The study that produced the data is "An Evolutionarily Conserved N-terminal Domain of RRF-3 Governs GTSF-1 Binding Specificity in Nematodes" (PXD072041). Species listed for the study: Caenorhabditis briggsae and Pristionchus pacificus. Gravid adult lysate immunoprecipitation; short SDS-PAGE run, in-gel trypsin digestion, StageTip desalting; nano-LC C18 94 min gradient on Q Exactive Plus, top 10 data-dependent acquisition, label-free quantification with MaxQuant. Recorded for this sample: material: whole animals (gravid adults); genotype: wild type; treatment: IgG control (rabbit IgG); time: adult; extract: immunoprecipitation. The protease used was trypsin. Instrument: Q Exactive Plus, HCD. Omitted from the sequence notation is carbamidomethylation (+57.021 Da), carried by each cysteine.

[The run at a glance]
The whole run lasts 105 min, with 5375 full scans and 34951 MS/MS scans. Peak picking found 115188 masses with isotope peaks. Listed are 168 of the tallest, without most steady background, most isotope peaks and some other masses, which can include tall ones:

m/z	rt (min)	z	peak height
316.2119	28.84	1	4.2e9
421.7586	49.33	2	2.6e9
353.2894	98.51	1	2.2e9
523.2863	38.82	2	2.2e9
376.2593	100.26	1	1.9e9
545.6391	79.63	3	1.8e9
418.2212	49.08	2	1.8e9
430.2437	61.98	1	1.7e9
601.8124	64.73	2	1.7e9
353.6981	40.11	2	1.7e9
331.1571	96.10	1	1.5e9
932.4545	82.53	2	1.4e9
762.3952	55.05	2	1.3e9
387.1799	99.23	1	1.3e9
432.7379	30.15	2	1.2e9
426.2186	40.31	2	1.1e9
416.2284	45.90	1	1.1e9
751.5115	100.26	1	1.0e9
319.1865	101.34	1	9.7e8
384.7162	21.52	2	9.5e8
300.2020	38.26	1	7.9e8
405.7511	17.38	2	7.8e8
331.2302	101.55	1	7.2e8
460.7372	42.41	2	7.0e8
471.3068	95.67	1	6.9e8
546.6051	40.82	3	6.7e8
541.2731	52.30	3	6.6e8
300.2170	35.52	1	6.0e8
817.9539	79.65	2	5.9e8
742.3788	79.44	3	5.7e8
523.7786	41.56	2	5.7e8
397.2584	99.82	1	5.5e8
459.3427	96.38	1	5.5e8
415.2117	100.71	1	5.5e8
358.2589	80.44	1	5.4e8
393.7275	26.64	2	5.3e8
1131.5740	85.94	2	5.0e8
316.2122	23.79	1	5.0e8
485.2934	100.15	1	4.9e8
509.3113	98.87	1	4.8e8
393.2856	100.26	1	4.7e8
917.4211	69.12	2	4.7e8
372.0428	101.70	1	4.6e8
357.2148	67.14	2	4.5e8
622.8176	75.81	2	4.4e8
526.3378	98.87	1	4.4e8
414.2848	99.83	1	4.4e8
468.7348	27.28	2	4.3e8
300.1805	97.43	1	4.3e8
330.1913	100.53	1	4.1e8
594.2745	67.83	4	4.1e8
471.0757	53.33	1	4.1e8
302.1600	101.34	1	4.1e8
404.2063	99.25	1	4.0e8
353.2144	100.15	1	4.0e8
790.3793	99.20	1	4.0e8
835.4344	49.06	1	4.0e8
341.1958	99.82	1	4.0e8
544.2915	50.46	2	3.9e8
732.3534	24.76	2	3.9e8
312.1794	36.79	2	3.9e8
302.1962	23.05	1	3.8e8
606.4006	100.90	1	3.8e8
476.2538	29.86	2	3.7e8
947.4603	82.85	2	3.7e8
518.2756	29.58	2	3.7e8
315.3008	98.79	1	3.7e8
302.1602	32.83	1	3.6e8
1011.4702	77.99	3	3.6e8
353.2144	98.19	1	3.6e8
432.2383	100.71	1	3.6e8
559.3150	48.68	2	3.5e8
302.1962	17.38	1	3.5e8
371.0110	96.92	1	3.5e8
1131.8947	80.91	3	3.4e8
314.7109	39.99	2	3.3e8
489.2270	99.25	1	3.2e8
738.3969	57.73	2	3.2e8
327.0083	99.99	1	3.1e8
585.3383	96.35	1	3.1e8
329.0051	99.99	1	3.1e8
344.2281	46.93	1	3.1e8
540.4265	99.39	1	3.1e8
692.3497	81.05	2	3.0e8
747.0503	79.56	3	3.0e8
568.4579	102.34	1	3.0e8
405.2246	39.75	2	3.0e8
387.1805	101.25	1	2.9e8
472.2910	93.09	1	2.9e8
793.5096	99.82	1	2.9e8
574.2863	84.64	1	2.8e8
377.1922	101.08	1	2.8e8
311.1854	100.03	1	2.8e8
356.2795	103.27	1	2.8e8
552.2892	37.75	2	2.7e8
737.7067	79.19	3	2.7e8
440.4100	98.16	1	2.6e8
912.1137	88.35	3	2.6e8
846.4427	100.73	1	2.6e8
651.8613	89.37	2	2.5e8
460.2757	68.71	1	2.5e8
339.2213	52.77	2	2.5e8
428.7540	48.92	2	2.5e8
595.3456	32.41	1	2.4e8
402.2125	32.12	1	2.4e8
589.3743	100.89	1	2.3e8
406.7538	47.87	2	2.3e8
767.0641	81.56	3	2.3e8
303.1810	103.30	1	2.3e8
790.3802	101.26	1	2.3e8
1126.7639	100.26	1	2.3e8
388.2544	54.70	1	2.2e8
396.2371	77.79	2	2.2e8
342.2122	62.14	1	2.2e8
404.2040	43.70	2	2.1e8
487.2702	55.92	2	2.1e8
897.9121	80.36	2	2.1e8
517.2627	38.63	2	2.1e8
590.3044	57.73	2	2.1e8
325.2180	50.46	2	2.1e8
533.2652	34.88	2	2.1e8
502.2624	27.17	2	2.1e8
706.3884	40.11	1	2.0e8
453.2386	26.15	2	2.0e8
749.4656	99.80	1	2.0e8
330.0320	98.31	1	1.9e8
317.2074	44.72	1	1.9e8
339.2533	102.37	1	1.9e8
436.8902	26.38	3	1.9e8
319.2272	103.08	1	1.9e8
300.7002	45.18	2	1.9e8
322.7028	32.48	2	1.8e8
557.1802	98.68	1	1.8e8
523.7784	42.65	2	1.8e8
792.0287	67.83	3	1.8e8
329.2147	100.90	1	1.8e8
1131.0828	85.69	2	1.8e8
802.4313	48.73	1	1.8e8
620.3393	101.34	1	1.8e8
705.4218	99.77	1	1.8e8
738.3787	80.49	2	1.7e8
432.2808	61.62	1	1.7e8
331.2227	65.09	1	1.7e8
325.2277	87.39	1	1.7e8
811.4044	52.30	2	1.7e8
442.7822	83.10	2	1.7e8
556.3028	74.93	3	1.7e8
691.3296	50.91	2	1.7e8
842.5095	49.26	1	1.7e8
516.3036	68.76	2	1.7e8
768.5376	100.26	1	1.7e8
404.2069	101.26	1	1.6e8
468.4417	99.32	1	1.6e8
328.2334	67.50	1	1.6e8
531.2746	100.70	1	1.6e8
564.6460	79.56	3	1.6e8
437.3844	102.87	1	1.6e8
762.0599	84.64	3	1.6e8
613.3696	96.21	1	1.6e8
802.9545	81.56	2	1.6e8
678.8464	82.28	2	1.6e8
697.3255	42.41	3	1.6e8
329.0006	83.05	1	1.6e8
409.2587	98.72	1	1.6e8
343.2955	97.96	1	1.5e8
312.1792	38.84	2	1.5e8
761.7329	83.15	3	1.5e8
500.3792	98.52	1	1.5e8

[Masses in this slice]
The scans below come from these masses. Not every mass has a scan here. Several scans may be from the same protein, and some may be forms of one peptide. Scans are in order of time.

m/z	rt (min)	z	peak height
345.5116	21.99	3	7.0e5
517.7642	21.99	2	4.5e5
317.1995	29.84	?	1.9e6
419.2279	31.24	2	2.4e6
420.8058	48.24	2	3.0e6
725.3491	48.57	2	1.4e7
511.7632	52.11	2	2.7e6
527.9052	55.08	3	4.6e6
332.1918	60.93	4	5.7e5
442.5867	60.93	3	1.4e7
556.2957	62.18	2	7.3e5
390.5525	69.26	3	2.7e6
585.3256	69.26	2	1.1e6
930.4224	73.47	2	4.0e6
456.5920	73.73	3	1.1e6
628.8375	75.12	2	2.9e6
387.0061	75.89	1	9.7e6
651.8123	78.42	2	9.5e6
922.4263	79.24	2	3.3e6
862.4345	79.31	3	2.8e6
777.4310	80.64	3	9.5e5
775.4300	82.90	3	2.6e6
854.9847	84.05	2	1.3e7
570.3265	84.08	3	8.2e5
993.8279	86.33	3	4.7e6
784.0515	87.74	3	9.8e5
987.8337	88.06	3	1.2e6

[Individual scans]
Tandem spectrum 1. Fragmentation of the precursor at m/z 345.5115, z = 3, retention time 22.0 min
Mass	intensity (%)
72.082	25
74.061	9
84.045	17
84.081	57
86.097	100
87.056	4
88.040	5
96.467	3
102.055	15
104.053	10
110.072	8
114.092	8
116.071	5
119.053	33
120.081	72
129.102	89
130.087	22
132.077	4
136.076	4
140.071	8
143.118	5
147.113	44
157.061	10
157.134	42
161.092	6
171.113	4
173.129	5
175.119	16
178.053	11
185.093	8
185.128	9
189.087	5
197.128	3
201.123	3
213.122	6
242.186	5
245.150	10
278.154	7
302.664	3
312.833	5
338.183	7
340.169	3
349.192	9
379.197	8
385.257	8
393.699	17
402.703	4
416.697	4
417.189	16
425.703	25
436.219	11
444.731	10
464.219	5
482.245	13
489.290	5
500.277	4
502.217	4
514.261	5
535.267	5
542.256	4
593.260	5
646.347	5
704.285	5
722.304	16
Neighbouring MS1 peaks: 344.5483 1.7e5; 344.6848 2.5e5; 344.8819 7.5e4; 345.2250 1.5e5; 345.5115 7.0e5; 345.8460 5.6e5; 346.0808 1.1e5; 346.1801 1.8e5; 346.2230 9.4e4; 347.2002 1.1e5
Peptide: ALKEEDAMK (0.99)
Peak identities:
imm. L/I	86.097
y1-H2O	129.102
imm. K-NH3	84.081
y1	147.113
a2	157.134
y7++	425.703
y1-NH3	130.087
imm. E-H2O	84.045
y7-NH3++	417.189
y6	722.304
imm. E	102.055
y8++	482.245
imm. M	104.053
y3	349.192
y1++	74.061
b2	185.128
y2	278.154
b4-NH3++	213.122
imm. D	88.040
y5	593.260
y4	464.219
KEED internal	502.217
y7-H2O++	416.697

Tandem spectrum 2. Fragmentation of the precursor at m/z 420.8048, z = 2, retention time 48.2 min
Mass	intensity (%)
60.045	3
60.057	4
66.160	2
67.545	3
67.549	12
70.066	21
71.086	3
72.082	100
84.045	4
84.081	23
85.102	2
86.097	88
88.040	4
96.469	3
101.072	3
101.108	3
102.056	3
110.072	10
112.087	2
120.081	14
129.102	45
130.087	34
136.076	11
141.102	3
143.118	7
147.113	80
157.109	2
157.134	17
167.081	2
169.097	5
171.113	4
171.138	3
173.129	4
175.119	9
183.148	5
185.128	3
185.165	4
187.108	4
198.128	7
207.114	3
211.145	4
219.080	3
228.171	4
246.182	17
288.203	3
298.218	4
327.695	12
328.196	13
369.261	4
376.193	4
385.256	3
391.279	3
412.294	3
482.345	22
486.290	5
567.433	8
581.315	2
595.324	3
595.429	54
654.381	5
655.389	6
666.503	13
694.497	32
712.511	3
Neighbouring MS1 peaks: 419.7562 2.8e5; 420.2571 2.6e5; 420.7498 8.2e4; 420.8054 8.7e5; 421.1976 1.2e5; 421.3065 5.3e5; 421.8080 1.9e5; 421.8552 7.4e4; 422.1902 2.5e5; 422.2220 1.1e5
Peptide: no confident match

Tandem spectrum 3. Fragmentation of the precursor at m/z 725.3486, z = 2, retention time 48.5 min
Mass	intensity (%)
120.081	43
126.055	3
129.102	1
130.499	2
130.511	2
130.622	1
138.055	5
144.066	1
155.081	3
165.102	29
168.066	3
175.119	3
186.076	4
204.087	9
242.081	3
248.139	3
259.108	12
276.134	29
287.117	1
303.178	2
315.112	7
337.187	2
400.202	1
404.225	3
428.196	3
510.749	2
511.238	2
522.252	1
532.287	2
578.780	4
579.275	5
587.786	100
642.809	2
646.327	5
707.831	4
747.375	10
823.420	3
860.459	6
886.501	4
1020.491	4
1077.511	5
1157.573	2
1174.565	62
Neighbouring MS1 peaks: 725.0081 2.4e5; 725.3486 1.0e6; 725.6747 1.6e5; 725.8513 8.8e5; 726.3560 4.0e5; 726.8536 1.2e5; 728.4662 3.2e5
Peptide: FQPGCLTNQTQR (0.99)
Peak identities:
y10++	587.786
y10	1174.565
imm. F	120.081
b2	276.134
b2-NH3	259.108
y6	747.375
PGC internal	315.112
y7	860.459
y10-NH3++	579.275
y9	1077.511
y5	646.327
y8	1020.491
y10-H2O++	578.780
y1	175.119
PG internal	155.081
a2	248.139
PGCL internal	428.196
y3	404.225
y4	532.287
y11-H2O++	642.809
y2	303.178
y8++	510.749

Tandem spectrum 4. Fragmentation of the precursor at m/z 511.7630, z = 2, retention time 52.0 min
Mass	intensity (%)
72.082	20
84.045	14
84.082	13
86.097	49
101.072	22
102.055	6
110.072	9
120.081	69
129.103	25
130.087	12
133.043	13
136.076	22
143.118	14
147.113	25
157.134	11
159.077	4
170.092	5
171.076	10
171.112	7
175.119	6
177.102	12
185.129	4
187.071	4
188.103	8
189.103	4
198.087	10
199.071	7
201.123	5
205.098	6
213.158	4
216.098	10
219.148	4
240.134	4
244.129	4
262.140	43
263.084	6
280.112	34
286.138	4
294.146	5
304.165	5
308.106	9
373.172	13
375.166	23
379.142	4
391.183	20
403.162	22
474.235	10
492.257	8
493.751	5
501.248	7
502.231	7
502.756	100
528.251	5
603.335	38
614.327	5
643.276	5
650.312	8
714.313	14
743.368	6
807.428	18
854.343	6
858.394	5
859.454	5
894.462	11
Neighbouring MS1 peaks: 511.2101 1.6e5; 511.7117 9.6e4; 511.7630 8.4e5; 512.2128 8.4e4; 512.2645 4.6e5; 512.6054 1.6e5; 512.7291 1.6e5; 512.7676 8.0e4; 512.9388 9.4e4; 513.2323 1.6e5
Peptide: QSGFVLEDK (0.99)
Peak identities:
precursor-H2O++	502.756
imm. F	120.081
imm. L/I	86.097
y2	262.140
y5	603.335
y1	147.113
y1-H2O	129.103
a1	101.072
b4-NH3	403.162
y3	391.183
imm. V	72.082
y7	807.428
imm. E-H2O	84.045
imm. K-NH3	84.082
y3-H2O	373.172
GF-CO internal	177.102
y1-NH3	130.087
y8	894.462
b2	216.098
b2-H2O	198.087
a2	188.103
b2-NH3	199.071
b5-NH3	502.231
b5-H2O	501.248
b7-H2O	743.368
imm. E	102.055
GF internal	205.098
b8-H2O	858.394
b6-H2O	614.327
GFV internal	304.165
y2-H2O	244.129
VL internal	213.158

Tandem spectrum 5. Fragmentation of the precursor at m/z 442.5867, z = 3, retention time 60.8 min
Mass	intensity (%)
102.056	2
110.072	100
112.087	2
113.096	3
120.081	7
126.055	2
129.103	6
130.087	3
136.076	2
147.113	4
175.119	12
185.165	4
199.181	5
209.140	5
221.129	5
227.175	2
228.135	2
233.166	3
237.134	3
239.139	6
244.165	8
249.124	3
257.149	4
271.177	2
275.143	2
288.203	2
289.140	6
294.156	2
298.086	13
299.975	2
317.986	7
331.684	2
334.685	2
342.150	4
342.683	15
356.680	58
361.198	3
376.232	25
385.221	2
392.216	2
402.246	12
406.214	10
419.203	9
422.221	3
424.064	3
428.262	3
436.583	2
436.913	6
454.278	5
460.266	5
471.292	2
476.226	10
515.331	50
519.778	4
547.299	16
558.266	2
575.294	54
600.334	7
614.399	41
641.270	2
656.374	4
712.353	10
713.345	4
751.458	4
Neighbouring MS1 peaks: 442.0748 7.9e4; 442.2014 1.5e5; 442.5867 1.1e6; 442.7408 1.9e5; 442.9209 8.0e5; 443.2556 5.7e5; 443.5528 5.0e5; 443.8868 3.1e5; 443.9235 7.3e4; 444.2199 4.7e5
Peptide: RFDGVHVINLR (0.99)
Peak identities:
imm. H	110.072
b6++	356.680
b5	575.294
y4	515.331
y5	614.399
y6++	376.232
a5	547.299
y3	402.246
y1	175.119
b4	476.226
b7++	406.214
b6	712.353
b3	419.203
imm. F	120.081
precursor-NH3+++	436.913
y8++	454.278
VH-CO internal	209.140
y6	751.458
b9++	519.778
VH internal	237.134
imm. R-NH3	112.087
GVH internal	294.156
y2	288.203
b5-NH3	558.266
y2-NH3	271.177
y3-NH3	385.221
IN internal	228.135
precursor-H2O+++	436.583

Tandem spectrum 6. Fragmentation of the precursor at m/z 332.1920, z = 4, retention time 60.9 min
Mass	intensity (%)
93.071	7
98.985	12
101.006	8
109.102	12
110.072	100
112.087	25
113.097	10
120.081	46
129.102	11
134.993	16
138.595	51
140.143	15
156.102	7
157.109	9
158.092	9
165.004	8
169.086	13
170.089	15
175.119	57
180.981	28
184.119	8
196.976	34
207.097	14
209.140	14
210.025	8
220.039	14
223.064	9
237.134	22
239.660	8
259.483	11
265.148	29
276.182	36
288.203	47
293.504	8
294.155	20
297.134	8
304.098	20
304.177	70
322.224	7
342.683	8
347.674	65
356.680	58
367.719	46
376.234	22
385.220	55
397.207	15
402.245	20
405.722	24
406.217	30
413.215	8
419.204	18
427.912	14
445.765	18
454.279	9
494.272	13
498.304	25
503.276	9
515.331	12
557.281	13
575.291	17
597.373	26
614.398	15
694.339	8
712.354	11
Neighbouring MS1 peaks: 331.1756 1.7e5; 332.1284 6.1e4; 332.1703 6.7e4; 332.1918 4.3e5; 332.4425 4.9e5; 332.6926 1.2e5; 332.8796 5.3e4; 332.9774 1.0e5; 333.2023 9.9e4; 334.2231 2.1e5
The same neutral mass as scan 5, at another charge and at about the same time. Recurring here: scan 5's b7++, y1, y2, y3, y4, y5, y6++ and y8++.
Peptide: RFDGVHVINLR (0.99)
Peak identities:
imm. H	110.072
b2	304.177
b6-H2O++	347.674
b6++	356.680
y1	175.119
y3-NH3	385.220
y2	288.203
imm. F	120.081
y6-NH3++	367.719
a2	276.182
b7++	406.217
y5-NH3	597.373
imm. R-NH3	112.087
y4-NH3	498.304
y6++	376.234
VH internal	237.134
y3	402.245
GVH internal	294.155
b3	419.204
y8-NH3++	445.765
b5	575.291
b7-H2O++	397.207
y5	614.398
VH-CO internal	209.140
b5-H2O	557.281
y4	515.331
b6	712.354
y1-H2O	157.109
y8++	454.279
y9-NH3++	503.276
y1-NH3	158.092
b6-H2O	694.339

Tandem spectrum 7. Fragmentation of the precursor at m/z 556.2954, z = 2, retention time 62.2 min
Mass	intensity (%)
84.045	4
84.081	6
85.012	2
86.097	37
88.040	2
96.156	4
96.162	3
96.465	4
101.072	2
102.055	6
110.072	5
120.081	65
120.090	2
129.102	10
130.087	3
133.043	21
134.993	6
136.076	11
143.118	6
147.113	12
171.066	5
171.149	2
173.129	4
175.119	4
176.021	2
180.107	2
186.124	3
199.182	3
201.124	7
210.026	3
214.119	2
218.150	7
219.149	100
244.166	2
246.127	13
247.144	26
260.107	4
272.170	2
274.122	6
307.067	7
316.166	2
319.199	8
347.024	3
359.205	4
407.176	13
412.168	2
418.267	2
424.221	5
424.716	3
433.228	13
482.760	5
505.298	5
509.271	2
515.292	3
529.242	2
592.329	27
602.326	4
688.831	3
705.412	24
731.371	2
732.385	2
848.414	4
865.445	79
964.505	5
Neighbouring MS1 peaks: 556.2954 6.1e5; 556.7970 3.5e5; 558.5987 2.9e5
Peptide: FVCLSSVTAK (0.99)
Peak identities:
a2	219.149
y8	865.445
imm. F	120.081
imm. L/I	86.097
y6	592.329
b2	247.144
y7	705.412
imm. C(cam)	133.043
y8++	433.228
CL-CO internal	246.127
b3	407.176
y1	147.113
y1-H2O	129.102
y3	319.199
y2-NH3	201.124
y2	218.150
imm. K-NH3	84.081
CL internal	274.122
y5	505.298
y8-H2O++	424.221
y9	964.505
y9++	482.760
VC internal	260.107
y8-NH3	848.414
y1-NH3	130.087
y8-NH3++	424.716
y4	418.267

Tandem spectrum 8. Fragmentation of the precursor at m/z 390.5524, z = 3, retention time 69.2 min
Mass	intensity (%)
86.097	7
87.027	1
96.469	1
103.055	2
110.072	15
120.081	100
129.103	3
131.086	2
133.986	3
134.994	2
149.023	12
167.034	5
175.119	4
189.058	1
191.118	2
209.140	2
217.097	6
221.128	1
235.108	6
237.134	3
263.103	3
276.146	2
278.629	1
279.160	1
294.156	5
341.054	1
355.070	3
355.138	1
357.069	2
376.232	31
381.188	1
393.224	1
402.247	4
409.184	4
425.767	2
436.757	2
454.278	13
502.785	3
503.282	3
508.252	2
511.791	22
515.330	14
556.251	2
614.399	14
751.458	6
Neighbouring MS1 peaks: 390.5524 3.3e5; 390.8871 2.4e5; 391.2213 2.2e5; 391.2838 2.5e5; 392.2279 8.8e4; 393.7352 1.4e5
Against scan 5, this peptide measures about 156.10 Da lighter. Shared peaks include that scan's y1, y3, y4, y5, y6, y6++ and y8++. Moved by the same mass, divided by the ion's charge: that scan's b3 to 263.103 (b2 here), b6 to 556.251 (b5 here), b6++ to 278.629 (b5++ here).
Peptide: FDGVHVINLR (0.99)
Peak identities:
imm. F	120.081
y6++	376.232
y9++	511.791
imm. H	110.072
y4	515.330
y5	614.399
y8++	454.278
imm. L/I	86.097
y6	751.458
a2	235.108
GVH internal	294.156
y1	175.119
y3	402.247
DGVH internal	409.184
y9-NH3++	503.282
y9-H2O++	502.785
VH internal	237.134
b2	263.103
VH-CO internal	209.140
b5	556.251
y7++	425.767
GVHV internal	393.224
b5++	278.629

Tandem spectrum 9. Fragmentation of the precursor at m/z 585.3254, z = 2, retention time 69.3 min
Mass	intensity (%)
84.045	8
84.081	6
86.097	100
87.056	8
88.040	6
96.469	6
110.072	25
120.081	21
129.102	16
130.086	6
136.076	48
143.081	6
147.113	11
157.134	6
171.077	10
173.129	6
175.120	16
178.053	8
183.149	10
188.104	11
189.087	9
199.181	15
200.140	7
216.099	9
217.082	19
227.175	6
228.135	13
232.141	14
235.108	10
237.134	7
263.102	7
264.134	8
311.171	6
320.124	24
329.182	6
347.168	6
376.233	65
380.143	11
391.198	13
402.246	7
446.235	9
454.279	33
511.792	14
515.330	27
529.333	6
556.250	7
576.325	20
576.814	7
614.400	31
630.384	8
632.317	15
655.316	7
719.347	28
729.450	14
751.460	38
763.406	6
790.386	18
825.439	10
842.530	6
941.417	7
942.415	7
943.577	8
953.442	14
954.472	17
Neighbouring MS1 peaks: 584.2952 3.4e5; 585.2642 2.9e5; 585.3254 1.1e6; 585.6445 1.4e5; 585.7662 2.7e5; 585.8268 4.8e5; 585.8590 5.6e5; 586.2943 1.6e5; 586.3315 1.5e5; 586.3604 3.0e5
Same neutral mass as scan 8, at another charge and at about the same time. Shared peaks include scan 8's y1, y3, y4, y5, y6, y6++, y8++ and y9++.
Peptide: FDGVHVINLR (0.99)
Peak identities:
imm. L/I	86.097
y6++	376.233
y6	751.460
y8++	454.279
y5	614.400
y4	515.330
imm. H	110.072
b3	320.124
imm. F	120.081
precursor-H2O++	576.325
y1	175.120
y9++	511.792
a2	235.108
imm. N	87.056
VH internal	237.134
b5	556.250
b2	263.102
b6	655.316
y3	402.246
precursor-NH3++	576.814
imm. D	88.040
Probable second peptide in the scan: INTLVTPLATK [z=2] - y1 147.113, b2 228.135, b3 329.182, y5 529.333, y6 630.384, y7 729.450, y8 842.530, y9 943.577

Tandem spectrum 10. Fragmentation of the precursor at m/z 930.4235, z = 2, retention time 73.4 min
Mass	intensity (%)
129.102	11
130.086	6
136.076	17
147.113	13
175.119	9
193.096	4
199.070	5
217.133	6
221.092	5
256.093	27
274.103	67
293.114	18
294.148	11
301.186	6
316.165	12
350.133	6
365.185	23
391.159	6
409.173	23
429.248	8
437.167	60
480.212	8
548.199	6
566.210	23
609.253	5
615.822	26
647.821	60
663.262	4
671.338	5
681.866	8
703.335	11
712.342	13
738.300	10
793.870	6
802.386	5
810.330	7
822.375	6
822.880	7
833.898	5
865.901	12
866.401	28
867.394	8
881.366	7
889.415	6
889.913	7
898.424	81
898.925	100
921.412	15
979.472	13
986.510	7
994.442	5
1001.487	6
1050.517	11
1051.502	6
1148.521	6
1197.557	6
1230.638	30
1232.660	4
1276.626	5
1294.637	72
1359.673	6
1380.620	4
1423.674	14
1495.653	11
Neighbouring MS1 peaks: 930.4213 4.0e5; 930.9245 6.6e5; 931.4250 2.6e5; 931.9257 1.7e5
Peptide: (+42.01)-SSGYEPFALKEEDAM(+15.99)K (0.99)
Peak identities:
precursor-CH4SO++ isotope	898.925
precursor-CH4SO++	898.424
y11	1294.637
b3	274.103
y11++	647.821
b4	437.167
y11-CH4SO	1230.638
y7	866.401
b3-H2O	256.093
y11-CH4SO++	615.822
b5	566.210
y3	365.185
a4	409.173
YE internal	293.114
imm. Y	136.076
precursor-H2O++	921.412
y12	1423.674
y1	147.113
y8	979.472
y12++	712.342
y15++	865.901
PFA internal	316.165
y9	1050.517
y1-H2O	129.102
y2	294.148
b13	1495.653
y12-H2O++	703.335
y6	738.300
y4	480.212
PFAL internal	429.248
b8	881.366
y14++ isotope	822.880
b7	810.330
y9-CH4SO	986.510
y3-CH4SO	301.186
b5-H2O	548.199
y12-CH4SO	1359.673
y1-NH3	130.086
y13++	793.870
GYE internal	350.133
y14++	822.375
y5	609.253
b2-H2O	199.070
y11-H2O	1276.626
y15-CH4SO++	833.898
GY internal	221.092
b9	994.442
b6	663.262
b12	1380.620
GY-CO internal	193.096

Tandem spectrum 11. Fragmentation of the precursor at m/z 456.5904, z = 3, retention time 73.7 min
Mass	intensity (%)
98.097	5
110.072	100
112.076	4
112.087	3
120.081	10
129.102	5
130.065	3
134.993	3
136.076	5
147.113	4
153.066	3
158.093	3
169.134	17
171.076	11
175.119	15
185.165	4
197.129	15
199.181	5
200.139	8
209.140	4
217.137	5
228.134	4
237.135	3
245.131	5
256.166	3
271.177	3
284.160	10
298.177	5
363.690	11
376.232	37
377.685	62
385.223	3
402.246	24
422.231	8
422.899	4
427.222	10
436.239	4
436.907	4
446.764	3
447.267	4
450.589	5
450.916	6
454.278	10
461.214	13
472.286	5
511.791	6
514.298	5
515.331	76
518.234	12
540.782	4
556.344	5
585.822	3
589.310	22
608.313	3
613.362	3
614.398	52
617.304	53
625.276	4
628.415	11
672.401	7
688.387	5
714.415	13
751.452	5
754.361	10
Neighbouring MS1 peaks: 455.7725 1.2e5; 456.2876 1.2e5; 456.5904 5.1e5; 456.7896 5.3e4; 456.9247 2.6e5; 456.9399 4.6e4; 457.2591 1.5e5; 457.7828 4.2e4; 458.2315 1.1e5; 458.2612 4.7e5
Compared with scan 6, the neutral mass is about 42.01 Da heavier. Shared peaks include scan 6's y1, y3, y4, y5, y6++ and y8++. Moved by the same mass, divided by the ion's charge: that scan's b3 to 461.214, b5 to 617.304, b6 to 754.361, b6++ to 377.685, b7++ to 427.222.
Peptide: (+42.01)-RFDGVHVINLR (0.55)
Peak identities:
imm. H	110.072
y4	515.331
b6++	377.685
b5	617.304
y5	614.398
y6++	376.232
y3	402.246
a5	589.310
y1	175.119
b3	461.214
b4	518.234
b7++	427.222
imm. F	120.081
b6	754.361
y8++	454.278
IN-CO internal	200.139
precursor-NH3+++	450.916
y9++	511.791
precursor-H2O+++	450.589
y6	751.452
IN internal	228.134
VH-CO internal	209.140
b9++	540.782
VH internal	237.135
y2-NH3	271.177
y1-NH3	158.093
imm. R-NH3	112.087
y3-NH3	385.223

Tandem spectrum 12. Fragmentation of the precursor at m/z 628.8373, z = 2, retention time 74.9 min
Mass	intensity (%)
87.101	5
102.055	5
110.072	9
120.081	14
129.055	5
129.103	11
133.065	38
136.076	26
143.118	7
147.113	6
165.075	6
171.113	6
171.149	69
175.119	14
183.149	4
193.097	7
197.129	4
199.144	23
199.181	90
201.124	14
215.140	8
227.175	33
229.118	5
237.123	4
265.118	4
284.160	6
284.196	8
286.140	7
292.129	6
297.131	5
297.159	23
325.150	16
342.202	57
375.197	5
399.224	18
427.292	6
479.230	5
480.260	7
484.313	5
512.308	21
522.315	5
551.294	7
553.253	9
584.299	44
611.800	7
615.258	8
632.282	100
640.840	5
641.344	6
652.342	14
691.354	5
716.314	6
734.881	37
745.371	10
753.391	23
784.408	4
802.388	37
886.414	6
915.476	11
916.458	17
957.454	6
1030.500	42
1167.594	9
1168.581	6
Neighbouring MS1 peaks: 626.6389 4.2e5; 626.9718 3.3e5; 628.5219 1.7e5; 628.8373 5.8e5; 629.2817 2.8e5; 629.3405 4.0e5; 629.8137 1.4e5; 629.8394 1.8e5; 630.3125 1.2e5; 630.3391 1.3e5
Peptide: LIDIGIPCNNK (0.99)
Peak identities:
y5	632.282
a2	199.181
b3	342.202
y9	1030.500
y7	802.388
b2	227.175
b5	512.308
IDIG internal	399.224
ID-CO internal	201.124
y1-H2O	129.103
y8	915.476
y6	745.371
IGI internal	284.196
y5-NH3	615.258
DIG internal	286.140
IG-CO internal	143.118
y1	147.113
IG internal	171.113
ID internal	229.118
a5	484.313
y3	375.197

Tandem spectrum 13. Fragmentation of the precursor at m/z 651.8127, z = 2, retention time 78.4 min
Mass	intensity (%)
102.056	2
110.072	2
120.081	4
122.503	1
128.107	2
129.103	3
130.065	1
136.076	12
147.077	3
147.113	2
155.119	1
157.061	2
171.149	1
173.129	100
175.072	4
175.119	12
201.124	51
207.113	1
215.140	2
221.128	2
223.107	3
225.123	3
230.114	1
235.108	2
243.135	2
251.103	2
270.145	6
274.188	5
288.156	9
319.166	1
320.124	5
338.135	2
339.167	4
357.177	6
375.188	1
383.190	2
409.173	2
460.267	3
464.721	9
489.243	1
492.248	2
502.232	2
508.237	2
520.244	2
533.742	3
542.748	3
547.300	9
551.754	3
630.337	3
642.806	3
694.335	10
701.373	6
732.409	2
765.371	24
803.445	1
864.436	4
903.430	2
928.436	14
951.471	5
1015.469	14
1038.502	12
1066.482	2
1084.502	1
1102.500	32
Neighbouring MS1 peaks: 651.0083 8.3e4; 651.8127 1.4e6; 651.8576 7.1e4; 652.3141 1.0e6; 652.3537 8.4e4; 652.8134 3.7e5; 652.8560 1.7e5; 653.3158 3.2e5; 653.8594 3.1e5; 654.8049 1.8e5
Peptide: unassigned

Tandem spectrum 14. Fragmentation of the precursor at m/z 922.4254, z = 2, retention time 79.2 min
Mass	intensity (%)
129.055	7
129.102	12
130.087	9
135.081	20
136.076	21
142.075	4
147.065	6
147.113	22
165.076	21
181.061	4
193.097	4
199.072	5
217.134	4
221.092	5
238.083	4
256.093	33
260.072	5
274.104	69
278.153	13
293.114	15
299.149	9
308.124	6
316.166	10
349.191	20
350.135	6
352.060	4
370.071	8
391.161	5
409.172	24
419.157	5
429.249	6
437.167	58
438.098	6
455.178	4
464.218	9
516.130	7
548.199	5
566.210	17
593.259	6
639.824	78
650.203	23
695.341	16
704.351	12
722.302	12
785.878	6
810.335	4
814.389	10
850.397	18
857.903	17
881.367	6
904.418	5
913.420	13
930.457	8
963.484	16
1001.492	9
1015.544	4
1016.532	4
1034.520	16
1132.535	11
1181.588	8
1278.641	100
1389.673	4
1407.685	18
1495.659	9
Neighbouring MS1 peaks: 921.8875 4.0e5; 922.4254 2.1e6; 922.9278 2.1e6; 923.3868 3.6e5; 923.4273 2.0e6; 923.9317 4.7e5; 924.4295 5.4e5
Against scan 10, the neutral mass is about 16.00 Da lighter. The peaks in common include that scan's b3, b4, b5, b7, b8, b13 and y1. Shifted by that mass: scan 10's y2 to 278.153, y3 to 349.191, y4 to 464.218, y5 to 593.259, y6 to 722.302.
Peptide: (+42.01)-SSGYEPFALKEEDAMK (0.99)
Peak identities:
y11	1278.641
y11++	639.824
b3	274.104
b4	437.167
b3-H2O	256.093
a4	409.172
y1	147.113
imm. Y	136.076
y3	349.191
y7	850.397
y12	1407.685
y15++	857.903
b5	566.210
y8	963.484
y9	1034.520
y12-H2O++	695.341
YE internal	293.114
precursor-H2O++	913.420
y2	278.153
y1-H2O	129.102
y6	722.302
y12++	704.351
PFA internal	316.166
y14++	814.389
y4	464.218
y1-NH3	130.087
b13	1495.659
y10	1181.588
y5	593.259
PFAL internal	429.249
y13++	785.878
GYE internal	350.135
b8	881.367
SGY internal	308.124
GY internal	221.092
b5-H2O	548.199
b4-H2O	419.157
b2-H2O	199.072
GY-CO internal	193.097
b7	810.335
y12-H2O	1389.673

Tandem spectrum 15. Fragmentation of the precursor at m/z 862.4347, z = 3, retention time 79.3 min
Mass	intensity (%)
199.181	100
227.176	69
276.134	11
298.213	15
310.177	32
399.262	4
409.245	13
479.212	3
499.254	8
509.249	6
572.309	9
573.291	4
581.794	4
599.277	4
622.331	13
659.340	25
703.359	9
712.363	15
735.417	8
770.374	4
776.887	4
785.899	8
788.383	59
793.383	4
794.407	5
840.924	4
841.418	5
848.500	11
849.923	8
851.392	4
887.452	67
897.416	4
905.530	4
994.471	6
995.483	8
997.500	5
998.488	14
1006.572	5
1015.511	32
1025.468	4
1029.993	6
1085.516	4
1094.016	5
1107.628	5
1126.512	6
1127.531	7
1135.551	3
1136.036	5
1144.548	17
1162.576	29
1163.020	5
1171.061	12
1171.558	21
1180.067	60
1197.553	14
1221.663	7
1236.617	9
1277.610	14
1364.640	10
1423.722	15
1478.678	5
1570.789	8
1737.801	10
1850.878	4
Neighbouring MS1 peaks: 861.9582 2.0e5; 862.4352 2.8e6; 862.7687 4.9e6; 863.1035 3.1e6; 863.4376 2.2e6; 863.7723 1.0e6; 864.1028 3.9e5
Peptide: LLATQAHIGTTNSDFQVESYVYK (0.99)
Peak identities:
a2	199.181
b2	227.176
y7	887.452
y21++	1180.067
y6	788.383
y8	1015.511
y2	310.177
y9	1162.576
y5	659.340
y21-NH3++	1171.558
y20++	1144.548
b14	1423.722
b3	298.213
b14++	712.363
y8-NH3	998.488
y10	1277.610
y3	409.245
y21-H2O++	1171.061
FQ internal	276.134
b8	848.500
y11	1364.640
y15	1737.801
y22++	1236.617
y4	572.309
b14-H2O++	703.359
b15	1570.789
b7	735.417
b16++	849.923
y8-H2O++	499.254
b15++	785.899
b12	1221.663
y17++	994.471
y18++	1029.993
y12	1478.678
b16-NH3++	841.418
b10	1006.572
y20-NH3++	1136.036
y8-H2O	997.500
y19++	1094.016
b16-H2O++	840.924
y9++	581.794
b4	399.262
b15-H2O++	776.887
y19-NH3++	1085.516
y6-H2O	770.374
b9	905.530
y16	1850.878
y20-H2O++	1135.551
VESY internal	479.212

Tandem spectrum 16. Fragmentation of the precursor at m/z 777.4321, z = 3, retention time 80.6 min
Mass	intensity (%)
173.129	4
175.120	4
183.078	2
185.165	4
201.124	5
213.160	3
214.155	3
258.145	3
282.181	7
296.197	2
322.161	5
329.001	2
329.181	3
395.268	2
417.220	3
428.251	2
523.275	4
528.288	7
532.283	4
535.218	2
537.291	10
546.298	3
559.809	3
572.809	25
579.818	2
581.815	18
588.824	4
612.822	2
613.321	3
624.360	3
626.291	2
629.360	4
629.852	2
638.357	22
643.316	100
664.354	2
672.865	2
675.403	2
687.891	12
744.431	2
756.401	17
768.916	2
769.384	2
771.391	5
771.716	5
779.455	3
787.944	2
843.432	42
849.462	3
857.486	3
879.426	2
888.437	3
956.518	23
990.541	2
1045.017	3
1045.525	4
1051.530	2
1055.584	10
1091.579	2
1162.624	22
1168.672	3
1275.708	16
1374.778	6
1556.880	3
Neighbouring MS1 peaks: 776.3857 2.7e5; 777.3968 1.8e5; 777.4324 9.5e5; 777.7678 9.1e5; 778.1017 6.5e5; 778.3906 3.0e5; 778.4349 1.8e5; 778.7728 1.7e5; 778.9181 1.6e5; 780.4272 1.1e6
Peptide: SAVAVHPGVATTAIVLSIPENQR (0.99)
Peak identities:
y5	643.316
y7	843.432
b13-H2O++	572.809
y8	956.518
b13	1162.624
b14++	638.357
b13++	581.815
y6	756.401
b14	1275.708
b15++	687.891
b12-H2O++	537.291
y9	1055.584
b15	1374.778
y5++	322.161
LS internal	201.124
y1	175.120
LS-CO internal	173.129
IV-CO internal	185.165
b12++	546.298
IV internal	213.160
y10	1168.672
y3	417.220
b3	258.145
b17-H2O	1556.880
b4	329.181
y5-NH3	626.291
b11	990.541
b16++	744.431
b12	1091.579
b17++	787.944
b5	428.251

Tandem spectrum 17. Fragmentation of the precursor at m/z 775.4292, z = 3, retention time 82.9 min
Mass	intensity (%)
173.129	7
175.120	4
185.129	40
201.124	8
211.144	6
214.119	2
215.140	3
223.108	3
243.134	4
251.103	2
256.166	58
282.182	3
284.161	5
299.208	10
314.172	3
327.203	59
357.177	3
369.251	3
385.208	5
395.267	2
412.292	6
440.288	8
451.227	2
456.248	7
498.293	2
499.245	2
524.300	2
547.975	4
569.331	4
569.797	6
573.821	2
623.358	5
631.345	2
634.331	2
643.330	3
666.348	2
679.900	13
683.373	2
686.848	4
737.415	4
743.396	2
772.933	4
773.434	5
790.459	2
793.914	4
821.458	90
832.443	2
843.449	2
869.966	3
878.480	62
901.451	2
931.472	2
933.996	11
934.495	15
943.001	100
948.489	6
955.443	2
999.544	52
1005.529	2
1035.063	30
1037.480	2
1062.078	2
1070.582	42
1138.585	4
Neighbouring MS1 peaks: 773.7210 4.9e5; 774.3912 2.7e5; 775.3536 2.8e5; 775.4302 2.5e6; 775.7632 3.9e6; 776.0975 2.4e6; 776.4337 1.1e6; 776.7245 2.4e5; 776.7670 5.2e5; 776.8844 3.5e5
Peptide: AIAAIENPADIVVVSARPYAQR (0.99)
Peak identities:
y17++	943.001
y15++	821.458
y16++	878.480
b4	327.203
b3	256.166
y18++	999.544
y20++	1070.582
b2	185.129
y19++	1035.063
y17-NH3++	934.495
y12++	679.900
y17-H2O++	933.996
a4	299.208
b5	440.288
a5	412.292
y11++	623.358
AAIE internal	385.208
y14++ isotope	773.434
y13++	737.415
b6	569.331
y14++	772.933
y1	175.120
IE internal	243.134
IAAI internal	369.251
IEN internal	357.177
AIE internal	314.172
IE-CO internal	215.140
y16-NH3++	869.966
y5	634.331
b7	683.373
y10++	573.821
y8-NH3	931.472
b7-NH3	666.348

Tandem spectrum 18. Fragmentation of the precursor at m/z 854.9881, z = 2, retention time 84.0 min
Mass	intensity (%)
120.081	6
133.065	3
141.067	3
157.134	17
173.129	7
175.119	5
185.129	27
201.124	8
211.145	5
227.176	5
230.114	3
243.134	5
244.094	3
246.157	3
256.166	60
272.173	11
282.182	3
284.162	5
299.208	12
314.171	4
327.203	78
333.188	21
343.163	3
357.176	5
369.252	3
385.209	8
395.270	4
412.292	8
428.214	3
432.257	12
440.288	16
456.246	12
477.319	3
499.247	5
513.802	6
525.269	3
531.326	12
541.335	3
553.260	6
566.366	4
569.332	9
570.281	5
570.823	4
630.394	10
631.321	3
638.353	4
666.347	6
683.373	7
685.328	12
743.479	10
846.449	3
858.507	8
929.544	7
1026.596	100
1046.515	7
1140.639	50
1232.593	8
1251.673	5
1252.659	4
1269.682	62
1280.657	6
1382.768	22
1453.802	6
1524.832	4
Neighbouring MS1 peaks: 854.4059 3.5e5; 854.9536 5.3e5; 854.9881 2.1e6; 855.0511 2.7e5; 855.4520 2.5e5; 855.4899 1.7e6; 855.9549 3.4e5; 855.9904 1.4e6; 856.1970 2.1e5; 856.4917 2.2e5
Relative to scan 17, this peptide measures about 615.30 Da lighter. The peaks in common include that scan's b2, b3, b4, b5, b6, b7 and y1. Moved by the same mass, divided by the ion's charge: scan 17's y15++ to 513.802 (y10++ here), y16++ to 570.823 (y11++ here).
Peptide: AIAAIENPADIVVVSAR (0.99)
Peak identities:
y10	1026.596
b4	327.203
y12	1269.682
b3	256.166
y11	1140.639
b2	185.129
y13	1382.768
y3	333.188
a2	157.134
b5	440.288
y4	432.257
a4	299.208
y5	531.326
y6	630.394
y7	743.479
b6	569.332
a5	412.292
AAIE internal	385.209
y8	858.507
y9	929.544
b7	683.373
y14	1453.802
y10++	513.802
b7-NH3	666.347
y1	175.119
y12-H2O	1251.673
IE internal	243.134
IEN internal	357.176
y15	1524.832
y12-NH3	1252.659
y11++	570.823
AIE internal	314.171
IAAI internal	369.252
a6	541.335
EN internal	244.094
y2	246.157
AIEN internal	428.214

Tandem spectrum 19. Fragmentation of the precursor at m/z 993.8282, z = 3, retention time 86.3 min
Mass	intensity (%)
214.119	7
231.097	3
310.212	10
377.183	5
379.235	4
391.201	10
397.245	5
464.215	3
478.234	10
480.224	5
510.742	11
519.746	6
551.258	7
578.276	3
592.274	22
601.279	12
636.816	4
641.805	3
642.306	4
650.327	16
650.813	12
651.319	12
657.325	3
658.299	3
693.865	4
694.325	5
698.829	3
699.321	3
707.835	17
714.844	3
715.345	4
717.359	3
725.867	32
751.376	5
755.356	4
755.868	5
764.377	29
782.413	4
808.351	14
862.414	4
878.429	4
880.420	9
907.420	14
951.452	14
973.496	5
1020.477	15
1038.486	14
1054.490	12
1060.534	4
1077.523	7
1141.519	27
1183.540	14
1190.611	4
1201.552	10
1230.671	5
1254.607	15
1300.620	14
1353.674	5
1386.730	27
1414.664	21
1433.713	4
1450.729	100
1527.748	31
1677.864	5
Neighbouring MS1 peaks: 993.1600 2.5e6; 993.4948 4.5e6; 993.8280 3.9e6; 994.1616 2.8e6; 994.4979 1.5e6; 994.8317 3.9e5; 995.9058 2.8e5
Peptide: VDHQAVTEASYVNIPVISFVNTDSPM(+15.99)K picked at isotope +2 (0.65); or VDHQAVTEASYVNIPVISFVNTDSP(+15.99)MK picked at isotope +2 (0.30)
Peak identities, assuming the first:
y13	1450.729
y13++	725.867
b14	1527.748
b14++	764.377
y10	1141.519
y13-CH4SO	1386.730
b11-H2O++	592.274
b13	1414.664
b13++	707.835
b6	650.327
b10-H2O	1020.477
y11	1254.607
y7	808.351
b9	951.452
b10	1038.486
b11-H2O	1183.540
y8	907.420
b12	1300.620
y9	1054.490
b12++ isotope	651.319
b11++	601.279
b12++	650.813
b10-H2O++	510.742
IPV internal	310.212
y4	478.234
b11	1201.552
y3	391.201
b8	880.420
b5	551.258
y10-CH4SO	1077.523
VN internal	214.119
b10++	519.746
y12	1353.674
YVN internal	377.183
b14-NH3++	755.868
b7	751.376
y15	1677.864
PVIS internal	397.245
b4	480.224
y11-CH4SO	1190.611
y13-NH3	1433.713
b8-H2O	862.414
y14++	782.413
b12-NH3++	642.306
y13-CH4SO++	693.865
b13-NH3++	699.321
b13-H2O++	698.829
y13-NH3++	717.359
TE internal	231.097
SYVN internal	464.215
b12-H2O++	641.805

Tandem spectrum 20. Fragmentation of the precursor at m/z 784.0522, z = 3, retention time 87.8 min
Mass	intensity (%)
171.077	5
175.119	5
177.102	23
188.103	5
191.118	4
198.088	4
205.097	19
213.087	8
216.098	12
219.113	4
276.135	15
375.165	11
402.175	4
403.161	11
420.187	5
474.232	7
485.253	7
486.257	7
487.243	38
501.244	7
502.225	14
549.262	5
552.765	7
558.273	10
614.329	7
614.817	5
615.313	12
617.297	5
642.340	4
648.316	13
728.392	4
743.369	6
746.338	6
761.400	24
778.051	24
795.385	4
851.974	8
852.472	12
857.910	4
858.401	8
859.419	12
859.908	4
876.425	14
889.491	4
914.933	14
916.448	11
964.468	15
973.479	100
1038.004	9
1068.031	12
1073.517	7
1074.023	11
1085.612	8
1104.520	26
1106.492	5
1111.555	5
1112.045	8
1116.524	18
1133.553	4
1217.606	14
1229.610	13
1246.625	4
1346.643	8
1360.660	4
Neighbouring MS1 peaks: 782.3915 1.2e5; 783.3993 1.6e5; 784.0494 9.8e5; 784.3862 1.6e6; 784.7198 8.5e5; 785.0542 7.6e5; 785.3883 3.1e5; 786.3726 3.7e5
Peptide: QSGFVLEDKEIMPDLYFYR (0.99)
Peak identities:
y7	973.479
y7++	487.243
y8	1104.520
y5	761.400
precursor-H2O+++	778.051
GF-CO internal	177.102
GF internal	205.097
b10-NH3	1116.524
y9	1217.606
b5-NH3	502.225
y4	648.316
b11-NH3	1229.610
b6-NH3	615.313
y17++	1068.031
b2	216.098
y14++	916.448
b4-NH3	403.161
b10-H2O++	558.273
y10	1346.643
PD internal	213.087
b8-H2O	858.401
y8++	552.765
b5-H2O	501.244
b6-H2O	614.329
LEDK internal	486.257
y3	485.253
b7-H2O	743.369
b4	420.187
a2	188.103
b11-H2O++	614.817
y18++	1111.555
y1	175.119
b14++	795.385
b2-H2O	198.088
y13++	859.908
b4-H2O	402.175
b10	1133.553
b12-NH3	1360.660
b11	1246.625

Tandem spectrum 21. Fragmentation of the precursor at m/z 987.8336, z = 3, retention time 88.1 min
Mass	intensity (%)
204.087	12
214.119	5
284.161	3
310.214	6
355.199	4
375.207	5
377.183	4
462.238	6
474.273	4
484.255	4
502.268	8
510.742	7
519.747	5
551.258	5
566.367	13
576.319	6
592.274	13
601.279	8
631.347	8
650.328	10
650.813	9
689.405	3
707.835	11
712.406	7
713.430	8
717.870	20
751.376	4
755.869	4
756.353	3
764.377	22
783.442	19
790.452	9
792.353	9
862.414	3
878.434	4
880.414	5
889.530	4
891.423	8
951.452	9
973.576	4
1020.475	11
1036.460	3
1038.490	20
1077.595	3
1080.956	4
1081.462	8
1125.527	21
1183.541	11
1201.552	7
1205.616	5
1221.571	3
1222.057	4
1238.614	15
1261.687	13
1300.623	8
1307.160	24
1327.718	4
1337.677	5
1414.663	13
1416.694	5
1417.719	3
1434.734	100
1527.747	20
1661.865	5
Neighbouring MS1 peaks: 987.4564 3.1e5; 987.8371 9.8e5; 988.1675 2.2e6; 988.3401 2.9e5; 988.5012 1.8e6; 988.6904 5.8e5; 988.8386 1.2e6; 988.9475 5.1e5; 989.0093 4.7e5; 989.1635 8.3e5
Peptide: VDHQAVTEASYVNIPVISFVNTDSPMK (0.90)
Peak identities:
y13	1434.734
b14++	764.377
y10	1125.527
y13++	717.870
b14	1527.747
b10	1038.490
y11	1238.614
b11-H2O++	592.274
b13	1414.663
b11-H2O	1183.541
b13++	707.835
b10-H2O	1020.475
b6	650.328
b9	951.452
y7	792.353
b12++	650.813
b12	1300.623
b11++	601.279
y8	891.423
b10-H2O++	510.742
b11	1201.552
IPV internal	310.214
y4	462.238
b8	880.414
VN internal	214.119
b5	551.258
b10++	519.747
y15	1661.865
y12	1337.677
y3	375.207
YVN internal	377.183
b7	751.376
b14-NH3++	755.869
y13-NH3	1417.719
b8-H2O	862.414

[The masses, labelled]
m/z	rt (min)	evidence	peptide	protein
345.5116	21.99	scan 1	ALKEEDAMK	Small ribosomal subunit protein uS2 (A0A2A6BAC6)
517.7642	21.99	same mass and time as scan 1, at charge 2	ALKEEDAMK	Small ribosomal subunit protein uS2 (A0A2A6BAC6)
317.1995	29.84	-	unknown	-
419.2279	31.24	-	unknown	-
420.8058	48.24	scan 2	unknown	-
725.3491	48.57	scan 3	FQPGCLTNQTQR	Small ribosomal subunit protein uS2 (A0A2A6BAC6)
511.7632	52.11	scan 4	QSGFVLEDK	Small ribosomal subunit protein uS2 (A0A2A6BAC6)
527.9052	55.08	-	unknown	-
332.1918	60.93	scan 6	RFDGVHVINLR	Small ribosomal subunit protein uS2 (A0A2A6BAC6)
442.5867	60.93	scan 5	RFDGVHVINLR	Small ribosomal subunit protein uS2 (A0A2A6BAC6)
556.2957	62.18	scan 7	FVCLSSVTAK	Dehydrogenase (A0A8R1U5U7)
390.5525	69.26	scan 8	FDGVHVINLR	Small ribosomal subunit protein uS2 (A0A2A6BAC6)
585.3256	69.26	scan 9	FDGVHVINLR	Small ribosomal subunit protein uS2 (A0A2A6BAC6)
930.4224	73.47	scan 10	(+42.01)-SSGYEPFALKEEDAM(+15.99)K	Small ribosomal subunit protein uS2 (A0A2A6BAC6)
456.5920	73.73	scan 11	(+42.01)-RFDGVHVINLR (uncertain)	Small ribosomal subunit protein uS2 (A0A2A6BAC6), if the peptide is right
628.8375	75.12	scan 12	LIDIGIPCNNK	Small ribosomal subunit protein uS2 (A0A2A6BAC6)
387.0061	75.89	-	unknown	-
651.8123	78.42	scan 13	unknown	-
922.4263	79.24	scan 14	(+42.01)-SSGYEPFALKEEDAMK	Small ribosomal subunit protein uS2 (A0A2A6BAC6)
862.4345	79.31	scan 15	LLATQAHIGTTNSDFQVESYVYK	Small ribosomal subunit protein uS2 (A0A2A6BAC6)
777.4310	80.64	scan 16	SAVAVHPGVATTAIVLSIPENQR	Dehydrogenase (A0A8R1U5U7)
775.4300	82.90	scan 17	AIAAIENPADIVVVSARPYAQR	Small ribosomal subunit protein uS2 (A0A2A6BAC6)
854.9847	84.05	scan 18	AIAAIENPADIVVVSAR	Small ribosomal subunit protein uS2 (A0A2A6BAC6)
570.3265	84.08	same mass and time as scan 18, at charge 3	AIAAIENPADIVVVSAR	Small ribosomal subunit protein uS2 (A0A2A6BAC6)
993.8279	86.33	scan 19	VDHQAVTEASYVNIPVISFVNTDSPM(+15.99)K picked at isotope +2 (site uncertain)	Small ribosomal subunit protein uS2 (A0A2A6BAC6)
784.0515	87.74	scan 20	QSGFVLEDKEIMPDLYFYR	Small ribosomal subunit protein uS2 (A0A2A6BAC6)
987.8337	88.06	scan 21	VDHQAVTEASYVNIPVISFVNTDSPMK	Small ribosomal subunit protein uS2 (A0A2A6BAC6)

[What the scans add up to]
- Scans 1, 3, 4, 5, 6, 8, 9, 10, 12, 14, 15, 17, 18, 19, 20 and 21: 12 peptides of Small ribosomal subunit protein uS2 (WBGene00114683, A0A2A6BAC6, Pristionchus pacificus). These scans cover residues 2-40, 42-52, 64-85, 103-114, 129-166 and 192-210 of its 942 residues. Scan 11 may belong here too.
- Scans 7 and 16: 2 peptides of Dehydrogenase (WBGene00091784, A0A8R1U5U7, Pristionchus pacificus). These scans cover residues 139-148 and 201-223 of its 290 residues.